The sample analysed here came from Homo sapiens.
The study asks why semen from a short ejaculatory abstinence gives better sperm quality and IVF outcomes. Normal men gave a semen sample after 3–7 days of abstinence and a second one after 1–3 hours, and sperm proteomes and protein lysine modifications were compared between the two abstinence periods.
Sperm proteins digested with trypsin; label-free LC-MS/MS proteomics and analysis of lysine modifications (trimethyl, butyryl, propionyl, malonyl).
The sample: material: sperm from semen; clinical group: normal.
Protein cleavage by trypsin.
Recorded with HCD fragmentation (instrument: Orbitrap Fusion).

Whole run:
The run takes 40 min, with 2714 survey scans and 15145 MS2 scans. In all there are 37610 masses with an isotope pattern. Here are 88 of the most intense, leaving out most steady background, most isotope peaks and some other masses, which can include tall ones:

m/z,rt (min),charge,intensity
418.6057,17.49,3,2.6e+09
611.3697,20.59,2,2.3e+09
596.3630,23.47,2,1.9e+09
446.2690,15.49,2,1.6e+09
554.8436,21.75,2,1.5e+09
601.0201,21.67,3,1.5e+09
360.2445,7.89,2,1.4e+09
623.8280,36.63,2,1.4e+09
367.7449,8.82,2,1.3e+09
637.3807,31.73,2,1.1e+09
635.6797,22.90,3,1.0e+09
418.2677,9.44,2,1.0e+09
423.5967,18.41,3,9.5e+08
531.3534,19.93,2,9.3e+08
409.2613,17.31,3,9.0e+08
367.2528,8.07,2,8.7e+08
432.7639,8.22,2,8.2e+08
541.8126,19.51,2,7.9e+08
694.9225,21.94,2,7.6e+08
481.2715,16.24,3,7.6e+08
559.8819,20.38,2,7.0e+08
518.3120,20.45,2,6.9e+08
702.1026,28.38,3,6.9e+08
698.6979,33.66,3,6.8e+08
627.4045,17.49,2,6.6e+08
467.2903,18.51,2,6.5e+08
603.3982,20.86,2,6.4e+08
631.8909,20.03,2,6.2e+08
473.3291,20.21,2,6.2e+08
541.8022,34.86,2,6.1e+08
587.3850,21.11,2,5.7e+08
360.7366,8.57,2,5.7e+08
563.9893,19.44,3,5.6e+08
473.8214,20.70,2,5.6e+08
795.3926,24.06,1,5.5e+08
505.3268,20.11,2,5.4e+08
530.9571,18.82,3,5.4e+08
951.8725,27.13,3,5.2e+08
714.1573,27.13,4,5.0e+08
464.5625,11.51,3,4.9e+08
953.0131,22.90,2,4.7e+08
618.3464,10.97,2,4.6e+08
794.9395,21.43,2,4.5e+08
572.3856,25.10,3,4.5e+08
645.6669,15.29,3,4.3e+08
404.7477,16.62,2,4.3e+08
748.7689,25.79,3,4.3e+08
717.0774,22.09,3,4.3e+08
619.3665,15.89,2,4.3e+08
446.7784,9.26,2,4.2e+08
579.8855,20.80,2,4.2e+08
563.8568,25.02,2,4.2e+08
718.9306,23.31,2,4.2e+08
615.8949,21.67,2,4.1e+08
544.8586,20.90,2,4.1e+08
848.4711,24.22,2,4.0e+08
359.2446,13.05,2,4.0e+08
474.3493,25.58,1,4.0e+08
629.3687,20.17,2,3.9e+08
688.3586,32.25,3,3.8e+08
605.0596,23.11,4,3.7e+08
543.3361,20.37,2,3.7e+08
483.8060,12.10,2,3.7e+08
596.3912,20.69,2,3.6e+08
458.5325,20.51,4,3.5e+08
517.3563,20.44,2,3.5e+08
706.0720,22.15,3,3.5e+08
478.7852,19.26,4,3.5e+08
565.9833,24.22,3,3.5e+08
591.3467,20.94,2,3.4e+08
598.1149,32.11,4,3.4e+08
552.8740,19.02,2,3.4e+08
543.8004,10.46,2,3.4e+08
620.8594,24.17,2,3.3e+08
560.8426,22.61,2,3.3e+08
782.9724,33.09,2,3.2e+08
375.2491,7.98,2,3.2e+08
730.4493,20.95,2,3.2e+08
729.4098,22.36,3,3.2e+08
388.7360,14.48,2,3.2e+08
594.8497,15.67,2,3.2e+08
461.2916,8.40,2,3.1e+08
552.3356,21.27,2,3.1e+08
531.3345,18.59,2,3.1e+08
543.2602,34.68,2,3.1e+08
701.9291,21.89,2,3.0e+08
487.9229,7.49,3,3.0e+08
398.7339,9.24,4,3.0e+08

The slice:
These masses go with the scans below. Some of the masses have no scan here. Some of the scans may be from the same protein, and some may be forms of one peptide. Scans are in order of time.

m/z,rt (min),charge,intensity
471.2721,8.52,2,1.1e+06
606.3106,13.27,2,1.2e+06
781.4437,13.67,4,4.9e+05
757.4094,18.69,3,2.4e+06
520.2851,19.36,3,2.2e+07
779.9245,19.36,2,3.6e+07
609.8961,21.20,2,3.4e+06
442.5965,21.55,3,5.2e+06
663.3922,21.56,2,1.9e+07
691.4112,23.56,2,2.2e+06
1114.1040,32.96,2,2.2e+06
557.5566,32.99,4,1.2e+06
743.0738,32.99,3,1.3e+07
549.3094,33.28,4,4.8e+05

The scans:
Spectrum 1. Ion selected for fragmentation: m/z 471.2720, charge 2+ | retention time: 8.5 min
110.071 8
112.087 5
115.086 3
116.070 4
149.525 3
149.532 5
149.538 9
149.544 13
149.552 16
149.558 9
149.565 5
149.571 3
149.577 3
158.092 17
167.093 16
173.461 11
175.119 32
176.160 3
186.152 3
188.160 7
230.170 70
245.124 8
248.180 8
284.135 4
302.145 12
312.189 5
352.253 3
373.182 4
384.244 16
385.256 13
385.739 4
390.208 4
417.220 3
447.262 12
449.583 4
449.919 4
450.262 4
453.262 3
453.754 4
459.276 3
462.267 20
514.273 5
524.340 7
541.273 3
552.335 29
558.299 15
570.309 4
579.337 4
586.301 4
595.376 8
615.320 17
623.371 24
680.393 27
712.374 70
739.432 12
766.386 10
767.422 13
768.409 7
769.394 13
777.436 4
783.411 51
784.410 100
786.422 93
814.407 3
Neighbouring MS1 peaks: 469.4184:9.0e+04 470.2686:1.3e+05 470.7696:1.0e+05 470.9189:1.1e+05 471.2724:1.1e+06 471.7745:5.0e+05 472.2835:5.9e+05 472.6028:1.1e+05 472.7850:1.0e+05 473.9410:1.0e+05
Peak assignments:
R-17 immonium: 112.087
y1-17: 158.092
y1: 175.119
intact tag: 230.170
y2-17: 245.124
y3-17: 302.145
y4-17: 373.182
b2: 384.244
y4: 390.208
prec-18^2+: 462.267
a4: 524.340
y6-17: 541.273
b4: 552.335
y6: 558.299
a5: 595.376
y7: 615.320
b5: 623.371
b6: 680.393
a7: 739.432
b7: 767.422
Match: [TMT6plex]-PGPAAGSR
Assignment confidence: 99%
Protein: Casein kinase II subunit alpha' (CSNK2A2, P19784)

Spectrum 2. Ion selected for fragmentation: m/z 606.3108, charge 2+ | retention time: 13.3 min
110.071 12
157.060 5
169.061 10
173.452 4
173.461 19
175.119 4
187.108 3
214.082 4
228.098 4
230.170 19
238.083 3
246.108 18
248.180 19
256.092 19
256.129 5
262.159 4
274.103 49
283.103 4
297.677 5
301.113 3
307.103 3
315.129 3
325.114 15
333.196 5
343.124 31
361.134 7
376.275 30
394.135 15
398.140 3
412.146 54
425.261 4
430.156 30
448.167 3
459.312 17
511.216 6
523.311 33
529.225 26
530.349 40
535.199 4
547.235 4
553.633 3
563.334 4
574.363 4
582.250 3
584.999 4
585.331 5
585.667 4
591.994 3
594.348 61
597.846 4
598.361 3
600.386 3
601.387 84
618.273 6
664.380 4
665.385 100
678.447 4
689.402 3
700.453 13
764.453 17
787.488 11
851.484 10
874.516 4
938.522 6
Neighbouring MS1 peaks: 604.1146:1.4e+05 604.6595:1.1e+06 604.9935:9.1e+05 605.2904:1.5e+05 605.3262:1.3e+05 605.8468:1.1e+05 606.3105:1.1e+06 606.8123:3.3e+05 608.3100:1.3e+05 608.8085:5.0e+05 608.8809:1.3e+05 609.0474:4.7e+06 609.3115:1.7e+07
Peak assignments:
b2-18: 169.061
SV internal: 187.108
intact tag: 230.170
a3: 246.108
b3-18: 256.092
b3: 274.103
b4-18: 343.124
b4: 361.134
y1: 376.275
b5-18: 430.156
b5: 448.167
y2-64: 459.312
y2: 523.311
b6-18: 529.225
y3-64: 530.349
b6: 547.235
y3: 594.348
y4-64: 601.387
b7: 618.273
y4: 665.385
y5-64: 700.453
y5: 764.453
y6-64: 787.488
y6: 851.484
y7-64: 874.516
y7: 938.522
Match: [Acetyl]-SGSSSVAAM[Oxidation]K[TMT6plex]
Assignment confidence: 99%
Protein: Guanine nucleotide-binding protein G(I)/G(S)/G(O) subunit gamma-5 (GNG5, P63218)

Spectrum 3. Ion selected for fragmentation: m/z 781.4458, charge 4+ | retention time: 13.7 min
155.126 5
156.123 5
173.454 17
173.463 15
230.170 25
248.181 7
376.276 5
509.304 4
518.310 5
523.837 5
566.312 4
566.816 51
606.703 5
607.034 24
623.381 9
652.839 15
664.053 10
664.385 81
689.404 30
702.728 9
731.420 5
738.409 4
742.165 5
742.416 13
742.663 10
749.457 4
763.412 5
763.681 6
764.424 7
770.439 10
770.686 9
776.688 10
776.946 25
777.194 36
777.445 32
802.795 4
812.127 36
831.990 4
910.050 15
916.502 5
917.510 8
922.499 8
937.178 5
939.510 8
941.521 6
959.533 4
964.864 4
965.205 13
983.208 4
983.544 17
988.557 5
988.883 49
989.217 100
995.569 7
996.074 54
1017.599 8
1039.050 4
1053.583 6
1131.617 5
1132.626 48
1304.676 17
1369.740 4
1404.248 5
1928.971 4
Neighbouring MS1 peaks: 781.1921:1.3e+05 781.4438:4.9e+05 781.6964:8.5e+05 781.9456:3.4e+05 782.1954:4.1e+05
Peak assignments:
intact tag: 230.170
y1: 376.276
b5^2+: 509.304
y5^2+: 523.837
b6^2+: 566.816
y10^3+: 607.034
y7^2+: 623.381
b8^2+: 652.839
y12^3+: 664.385
y4: 689.404
y13^3+: 702.728
y9^2+: 731.420
prec-18^4+: 776.946
prec-17^4+: 777.194
prec-17^4+ isotope: 777.445
b14^3+: 812.127
y10^2+: 910.050
b17^3+: 916.502
b11^2+: 939.510
y17^3+: 941.521
y12^2+: 996.074
b5: 1017.599
b13^2+: 1039.050
y13^2+: 1053.583
b6: 1132.626
b8: 1304.676
Match: [TMT6plex]-ATEK[TMT6plex]EN[Deamidated]GDK[TMT6plex]SEAQK[TMT6plex]PSEK[TMT6plex]
Assignment confidence: 99%
Protein: Hypoxia up-regulated protein 1 (HYOU1, Q9Y4L1)

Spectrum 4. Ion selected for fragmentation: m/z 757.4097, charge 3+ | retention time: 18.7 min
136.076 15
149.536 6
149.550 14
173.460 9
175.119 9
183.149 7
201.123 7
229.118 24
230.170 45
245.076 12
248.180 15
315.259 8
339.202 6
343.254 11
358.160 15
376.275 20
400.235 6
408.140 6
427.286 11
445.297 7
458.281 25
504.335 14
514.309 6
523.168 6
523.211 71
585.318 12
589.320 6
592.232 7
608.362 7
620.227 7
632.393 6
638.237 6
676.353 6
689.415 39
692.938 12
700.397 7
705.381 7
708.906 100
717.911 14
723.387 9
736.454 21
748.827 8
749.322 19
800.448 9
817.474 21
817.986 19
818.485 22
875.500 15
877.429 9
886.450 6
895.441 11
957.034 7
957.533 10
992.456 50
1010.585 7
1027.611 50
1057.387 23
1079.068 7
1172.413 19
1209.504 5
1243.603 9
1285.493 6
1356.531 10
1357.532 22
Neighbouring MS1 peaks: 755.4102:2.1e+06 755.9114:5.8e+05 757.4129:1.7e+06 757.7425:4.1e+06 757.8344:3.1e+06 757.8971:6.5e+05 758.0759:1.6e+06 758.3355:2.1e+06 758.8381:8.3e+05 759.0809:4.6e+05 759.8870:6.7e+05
Peak assignments:
Y immonium: 136.076
a2: 201.123
b2: 229.118
intact tag: 230.170
PIQ internal: 339.202
b3: 358.160
y1: 376.275
DEY internal: 408.140
y2: 504.335
y7^2+: 514.309
DEYD internal: 523.168
YSK[TMT6plex] internal: 608.362
y3: 632.393
y4: 689.415
y8^2+: 692.938
DYSK[TMT6plex] internal: 723.387
y9^2+: 736.454
y5-17: 800.448
y5: 817.474
y10^2+: 817.986
y10^2+ isotope: 818.485
y11^2+: 875.500
y12^2+: 957.034
y12^2+ isotope: 957.533
y7-17: 1010.585
y7: 1027.611
y14^2+: 1079.068
b8: 1243.603
Match: IDEYDYSK[TMT6plex]PIQGQQK[TMT6plex]
Assignment confidence: 99%
Protein: Succinate dehydrogenase [ubiquinone] flavoprotein subunit, mitochondrial (SDHA, P31040)

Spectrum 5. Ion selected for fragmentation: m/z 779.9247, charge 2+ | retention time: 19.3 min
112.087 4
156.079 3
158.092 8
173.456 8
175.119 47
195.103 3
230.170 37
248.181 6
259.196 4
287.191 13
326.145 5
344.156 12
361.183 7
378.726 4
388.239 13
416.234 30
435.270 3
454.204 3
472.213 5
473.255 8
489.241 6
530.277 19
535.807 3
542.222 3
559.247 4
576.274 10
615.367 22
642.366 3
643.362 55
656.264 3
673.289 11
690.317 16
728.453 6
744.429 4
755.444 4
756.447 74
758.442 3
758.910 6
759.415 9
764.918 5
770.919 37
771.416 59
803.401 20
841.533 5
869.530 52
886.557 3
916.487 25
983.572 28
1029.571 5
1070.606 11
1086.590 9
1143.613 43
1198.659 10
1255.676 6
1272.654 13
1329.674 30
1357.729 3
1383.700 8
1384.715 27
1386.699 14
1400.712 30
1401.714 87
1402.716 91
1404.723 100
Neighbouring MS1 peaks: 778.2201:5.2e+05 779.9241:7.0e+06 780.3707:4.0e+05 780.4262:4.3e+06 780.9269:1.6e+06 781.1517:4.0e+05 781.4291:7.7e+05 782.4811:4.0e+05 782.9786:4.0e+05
Peak assignments:
R-17 immonium: 112.087
y1-17: 158.092
y1: 175.119
intact tag: 230.170
a1: 259.196
b1: 287.191
y3-17: 344.156
y3: 361.183
a2: 388.239
b2: 416.234
y4-17: 472.213
b3: 473.255
y4: 489.241
b4: 530.277
y5-17: 559.247
y5: 576.274
a5: 615.367
b5: 643.362
y6-17: 673.289
y6: 690.317
a6: 728.453
b6: 756.447
prec-18^2+: 770.919
prec-17^2+: 771.416
y7: 803.401
a7: 841.533
b7: 869.530
y8: 916.487
b8: 983.572
y9: 1029.571
b9: 1070.606
y10: 1086.590
y11: 1143.613
b10: 1198.659
b11: 1255.676
y12: 1272.654
b12: 1384.715
Match: [TMT6plex]-GEGGILINSQGER
Assignment confidence: 99%
Protein: Succinate dehydrogenase [ubiquinone] flavoprotein subunit, mitochondrial (SDHA, P31040)

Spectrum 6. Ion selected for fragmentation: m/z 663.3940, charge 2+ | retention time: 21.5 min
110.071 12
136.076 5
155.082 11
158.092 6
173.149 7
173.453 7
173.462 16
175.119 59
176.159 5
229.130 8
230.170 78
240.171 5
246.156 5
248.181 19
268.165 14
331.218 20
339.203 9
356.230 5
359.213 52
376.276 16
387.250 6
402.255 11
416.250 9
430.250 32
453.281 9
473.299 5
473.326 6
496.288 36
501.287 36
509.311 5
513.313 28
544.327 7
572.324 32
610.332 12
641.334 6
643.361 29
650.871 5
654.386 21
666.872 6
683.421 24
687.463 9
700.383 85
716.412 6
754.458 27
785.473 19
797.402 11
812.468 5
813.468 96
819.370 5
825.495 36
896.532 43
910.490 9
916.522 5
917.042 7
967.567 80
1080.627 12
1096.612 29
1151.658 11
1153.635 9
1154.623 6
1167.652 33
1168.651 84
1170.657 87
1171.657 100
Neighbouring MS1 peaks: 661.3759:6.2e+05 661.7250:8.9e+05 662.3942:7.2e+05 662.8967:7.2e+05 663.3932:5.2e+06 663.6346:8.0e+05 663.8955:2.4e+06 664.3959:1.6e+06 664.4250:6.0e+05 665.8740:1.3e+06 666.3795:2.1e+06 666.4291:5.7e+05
Peak assignments:
PG internal: 155.082
y1-17: 158.092
y1: 175.119
y2-17: 229.130
intact tag: 230.170
y2: 246.156
GLP internal: 268.165
a1: 331.218
AGLP internal: 339.203
b1: 359.213
a2: 402.255
b2: 430.250
y5-17: 496.288
b3: 501.287
y5: 513.313
a4: 544.327
b4: 572.324
b5: 643.361
prec-18^2+: 654.386
y7: 683.421
b6: 700.383
y8: 754.458
a7: 785.473
b7: 813.468
y9: 825.495
y10: 896.532
y11: 967.567
b10: 1080.627
b11: 1151.658
Match: [TMT6plex]-EAAAAGLPGLAR
Assignment confidence: 99%
Protein: Carboxypeptidase D (CPD, O75976)

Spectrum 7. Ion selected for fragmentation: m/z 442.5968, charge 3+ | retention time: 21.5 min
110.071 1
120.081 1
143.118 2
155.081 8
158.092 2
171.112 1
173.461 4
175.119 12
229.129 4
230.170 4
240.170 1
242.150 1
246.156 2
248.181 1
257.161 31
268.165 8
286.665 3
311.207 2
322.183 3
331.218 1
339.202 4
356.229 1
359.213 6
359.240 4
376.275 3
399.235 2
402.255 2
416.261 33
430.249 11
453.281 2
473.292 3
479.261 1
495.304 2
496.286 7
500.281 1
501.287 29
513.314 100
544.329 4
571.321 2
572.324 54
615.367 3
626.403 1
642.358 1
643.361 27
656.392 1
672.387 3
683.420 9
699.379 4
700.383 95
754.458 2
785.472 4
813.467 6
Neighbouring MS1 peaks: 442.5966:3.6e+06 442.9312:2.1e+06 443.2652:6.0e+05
Same neutral mass as scan 6, at another charge and at about the same time. The peaks in common include scan 6's b5, b6, b7, y1, y2, y5, y7 and y8.
Peak assignments:
GL-28 internal: 143.118
PG internal: 155.081
y1-17: 158.092
GL internal: 171.112
y1: 175.119
y2-17: 229.129
intact tag: 230.170
AGL internal: 242.150
y2: 246.156
y5^2+: 257.161
GLP internal: 268.165
a1: 331.218
AGLP internal: 339.202
b1: 359.213
y3: 359.240
y4-17: 399.235
a2: 402.255
y4: 416.261
b2: 430.249
a3: 473.292
y5-17: 496.286
b3: 501.287
y5: 513.314
a4: 544.329
b4: 572.324
a5: 615.367
y6: 626.403
b5: 643.361
a6: 672.387
y7: 683.420
b6: 700.383
y8: 754.458
a7: 785.472
b7: 813.467
Match: [TMT6plex]-EAAAAGLPGLAR
Assignment confidence: 99%
Protein: Carboxypeptidase D (CPD, O75976)

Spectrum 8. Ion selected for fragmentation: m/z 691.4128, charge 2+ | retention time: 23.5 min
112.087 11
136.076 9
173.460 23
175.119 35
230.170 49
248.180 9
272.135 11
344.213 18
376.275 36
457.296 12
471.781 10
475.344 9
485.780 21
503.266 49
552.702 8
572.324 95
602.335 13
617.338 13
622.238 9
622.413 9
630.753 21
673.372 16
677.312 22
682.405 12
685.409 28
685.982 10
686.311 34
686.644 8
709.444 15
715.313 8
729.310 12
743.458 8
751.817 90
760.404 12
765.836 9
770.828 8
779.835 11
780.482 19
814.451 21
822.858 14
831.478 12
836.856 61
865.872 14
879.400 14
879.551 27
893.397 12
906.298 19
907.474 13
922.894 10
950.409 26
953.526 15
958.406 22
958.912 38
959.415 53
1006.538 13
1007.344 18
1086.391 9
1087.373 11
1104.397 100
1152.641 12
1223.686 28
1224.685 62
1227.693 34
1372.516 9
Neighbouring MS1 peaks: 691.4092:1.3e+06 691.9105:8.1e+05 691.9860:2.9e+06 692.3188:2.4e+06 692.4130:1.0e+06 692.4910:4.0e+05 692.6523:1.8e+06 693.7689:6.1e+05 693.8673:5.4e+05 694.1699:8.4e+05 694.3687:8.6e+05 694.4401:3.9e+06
Peak assignments:
intact tag: 230.170
y1: 376.275
y2: 475.344
b3: 503.266
b4: 602.335
y3: 622.413
b5: 673.372
prec-18^2+: 682.405
y4: 709.444
b6: 760.404
y5: 780.482
y6: 879.551
b7: 907.474
b8: 1006.538
Match: [TMT6plex]-GTDVASFVK[TMT6plex]
Assignment confidence: 90%
Protein: Dual specificity mitogen-activated protein kinase kinase 6 (MAP2K6, P52564)

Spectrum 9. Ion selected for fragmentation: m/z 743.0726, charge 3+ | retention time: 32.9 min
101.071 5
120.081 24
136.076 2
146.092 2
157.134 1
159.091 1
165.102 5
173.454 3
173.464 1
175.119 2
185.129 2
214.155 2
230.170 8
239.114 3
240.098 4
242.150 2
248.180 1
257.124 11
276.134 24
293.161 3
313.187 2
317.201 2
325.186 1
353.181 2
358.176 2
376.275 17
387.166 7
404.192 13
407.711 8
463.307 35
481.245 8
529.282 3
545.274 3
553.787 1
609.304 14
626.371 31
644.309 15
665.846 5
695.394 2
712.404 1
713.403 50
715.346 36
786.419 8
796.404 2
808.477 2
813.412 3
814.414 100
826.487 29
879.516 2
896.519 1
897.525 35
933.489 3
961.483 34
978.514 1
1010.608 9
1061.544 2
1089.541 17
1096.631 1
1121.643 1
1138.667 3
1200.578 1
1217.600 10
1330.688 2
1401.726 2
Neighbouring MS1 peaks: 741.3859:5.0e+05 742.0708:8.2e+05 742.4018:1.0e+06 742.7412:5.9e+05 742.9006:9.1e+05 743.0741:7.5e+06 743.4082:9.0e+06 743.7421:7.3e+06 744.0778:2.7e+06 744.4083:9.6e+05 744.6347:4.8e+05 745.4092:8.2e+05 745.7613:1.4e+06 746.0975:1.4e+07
Peak assignments:
Q immonium: 101.071
F immonium: 120.081
Y immonium: 136.076
IA-28 internal: 157.134
IA internal: 185.129
QI-28 internal: 214.155
intact tag: 230.170
QI internal: 242.150
QQ internal: 257.124
FQ internal: 276.134
QIA internal: 313.187
b1: 317.201
y1: 376.275
FQQ internal: 404.192
y2: 463.307
b3: 529.282
y3: 626.371
b4: 644.309
y4-18: 695.394
y4: 713.403
b5: 715.346
a6: 786.419
b6-18: 796.404
y5-18: 808.477
b6: 814.414
y5: 826.487
y6-18: 879.516
y6: 897.525
a7: 933.489
b7: 961.483
y7: 1010.608
a8: 1061.544
b8: 1089.541
y8-17: 1121.643
y8: 1138.667
b9-17: 1200.578
b9: 1217.600
b10: 1330.688
b11: 1401.726
Match: [TMT6plex]-SPDDAVFQQIALSYSK[TMT6plex]
Assignment confidence: 99%
Protein: Carboxypeptidase D (CPD, O75976)

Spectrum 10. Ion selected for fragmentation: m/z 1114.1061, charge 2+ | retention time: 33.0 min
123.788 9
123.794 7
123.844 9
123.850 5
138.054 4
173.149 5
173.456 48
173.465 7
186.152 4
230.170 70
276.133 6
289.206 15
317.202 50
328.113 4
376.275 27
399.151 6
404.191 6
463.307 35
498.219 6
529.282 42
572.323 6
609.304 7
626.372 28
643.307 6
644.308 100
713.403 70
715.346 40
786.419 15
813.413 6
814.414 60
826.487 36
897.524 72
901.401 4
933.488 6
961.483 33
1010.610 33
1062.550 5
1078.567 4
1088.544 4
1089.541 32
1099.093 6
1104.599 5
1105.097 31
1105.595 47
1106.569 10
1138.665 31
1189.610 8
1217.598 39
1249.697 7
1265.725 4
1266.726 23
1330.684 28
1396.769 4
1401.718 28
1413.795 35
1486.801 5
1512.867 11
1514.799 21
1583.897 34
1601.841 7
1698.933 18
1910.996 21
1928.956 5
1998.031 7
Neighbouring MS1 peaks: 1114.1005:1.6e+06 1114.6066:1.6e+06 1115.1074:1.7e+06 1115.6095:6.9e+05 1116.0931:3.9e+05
The same neutral mass as scan 9, in a different charge state and at about the same time. Recurring here: scan 9's y1, y2, y3, y4, y5, y6, y7 and y8.
Peak assignments:
intact tag: 230.170
FQ internal: 276.133
a1: 289.206
b1: 317.202
PDD internal: 328.113
y1: 376.275
PDDA internal: 399.151
FQQ internal: 404.191
y2: 463.307
PDDAV internal: 498.219
b3: 529.282
y3: 626.372
b4: 644.308
y4: 713.403
b5: 715.346
a6: 786.419
b6: 814.414
y5: 826.487
y6: 897.524
a7: 933.488
b7: 961.483
y7: 1010.610
b8: 1089.541
prec-18^2+: 1105.097
prec-17^2+: 1105.595
y8: 1138.665
a9: 1189.610
b9: 1217.598
y9-17: 1249.697
y9: 1266.726
b10: 1330.684
y10-17: 1396.769
b11: 1401.718
y10: 1413.795
a12: 1486.801
y11: 1512.867
b12: 1514.799
y12: 1583.897
b13: 1601.841
y13: 1698.933
y15: 1910.996
Match: [TMT6plex]-SPDDAVFQQIALSYSK[TMT6plex]
Assignment confidence: 99%
Protein: Carboxypeptidase D (CPD, O75976)

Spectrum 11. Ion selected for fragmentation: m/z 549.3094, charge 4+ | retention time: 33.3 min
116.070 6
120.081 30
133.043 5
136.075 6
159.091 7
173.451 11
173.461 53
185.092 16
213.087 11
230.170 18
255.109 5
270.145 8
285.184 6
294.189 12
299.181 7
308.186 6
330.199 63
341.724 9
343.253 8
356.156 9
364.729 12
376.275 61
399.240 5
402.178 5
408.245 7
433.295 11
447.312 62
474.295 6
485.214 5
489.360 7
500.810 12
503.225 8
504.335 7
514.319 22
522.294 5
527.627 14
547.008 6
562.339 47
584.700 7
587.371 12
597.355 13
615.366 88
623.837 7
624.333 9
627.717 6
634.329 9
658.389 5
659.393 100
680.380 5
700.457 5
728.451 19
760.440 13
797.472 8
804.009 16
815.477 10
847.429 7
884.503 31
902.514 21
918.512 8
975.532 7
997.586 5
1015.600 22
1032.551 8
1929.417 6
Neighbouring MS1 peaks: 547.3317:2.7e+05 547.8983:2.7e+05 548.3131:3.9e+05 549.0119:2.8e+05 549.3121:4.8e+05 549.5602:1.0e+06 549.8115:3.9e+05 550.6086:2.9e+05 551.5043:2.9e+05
Peak assignments:
F immonium: 120.081
PD-28 internal: 185.092
PD internal: 213.087
intact tag: 230.170
y4^2+: 330.199
b1: 343.253
y1: 376.275
y2: 447.312
b3: 514.319
y3: 562.339
a4: 587.371
b4-18: 597.355
b4: 615.366
y4: 659.393
a5: 700.457
b5: 728.451
y5: 760.440
b6-18: 797.472
b6: 815.477
b7-18: 884.503
b7: 902.514
y7: 918.512
y8: 975.532
b8-18: 997.586
b8: 1015.600
y9: 1032.551
Match: [TMT6plex]-LGNTISSLFGGGTTPDAK[TMT6plex]
Assignment confidence: 99%
Protein: Hypoxia up-regulated protein 1 (HYOU1, Q9Y4L1)

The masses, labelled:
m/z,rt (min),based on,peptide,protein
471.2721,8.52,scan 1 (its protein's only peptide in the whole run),[TMT6plex]-PGPAAGSR,CSNK2A2 (rests on one peptide)
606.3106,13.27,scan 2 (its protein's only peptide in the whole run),[Acetyl]-SGSSSVAAM[Oxidation]K[TMT6plex],GNG5 (rests on one peptide)
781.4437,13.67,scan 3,[TMT6plex]-ATEK[TMT6plex]EN[Deamidated]GDK[TMT6plex]SEAQK[TMT6plex]PSEK[TMT6plex],HYOU1
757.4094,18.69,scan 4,IDEYDYSK[TMT6plex]PIQGQQK[TMT6plex],SDHA
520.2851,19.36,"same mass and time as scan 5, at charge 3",[TMT6plex]-GEGGILINSQGER,SDHA
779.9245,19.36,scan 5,[TMT6plex]-GEGGILINSQGER,SDHA
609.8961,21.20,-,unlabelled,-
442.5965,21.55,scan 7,[TMT6plex]-EAAAAGLPGLAR,CPD
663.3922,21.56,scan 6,[TMT6plex]-EAAAAGLPGLAR,CPD
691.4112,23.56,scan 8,[TMT6plex]-GTDVASFVK[TMT6plex],MAP2K6
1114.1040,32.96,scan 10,[TMT6plex]-SPDDAVFQQIALSYSK[TMT6plex],CPD
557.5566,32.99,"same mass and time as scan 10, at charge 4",[TMT6plex]-SPDDAVFQQIALSYSK[TMT6plex],CPD
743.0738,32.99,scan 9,[TMT6plex]-SPDDAVFQQIALSYSK[TMT6plex],CPD
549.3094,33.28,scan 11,[TMT6plex]-LGNTISSLFGGGTTPDAK[TMT6plex],HYOU1

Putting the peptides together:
- Scans 3 and 11: 2 peptides of Hypoxia up-regulated protein 1 (HYOU1, Q9Y4L1). These scans cover residues 577-594 and 652-669 of its 999 residues.
- Scans 4 and 5: 2 peptides of Succinate dehydrogenase [ubiquinone] flavoprotein subunit, mitochondrial (SDHA, P31040). These scans cover residues 313-325 and 601-615 of its 664 residues.
- Scans 6, 7, 9 and 10: 2 peptides of Carboxypeptidase D (CPD, O75976). These scans cover residues 70-81 and 694-709 of its 1380 residues.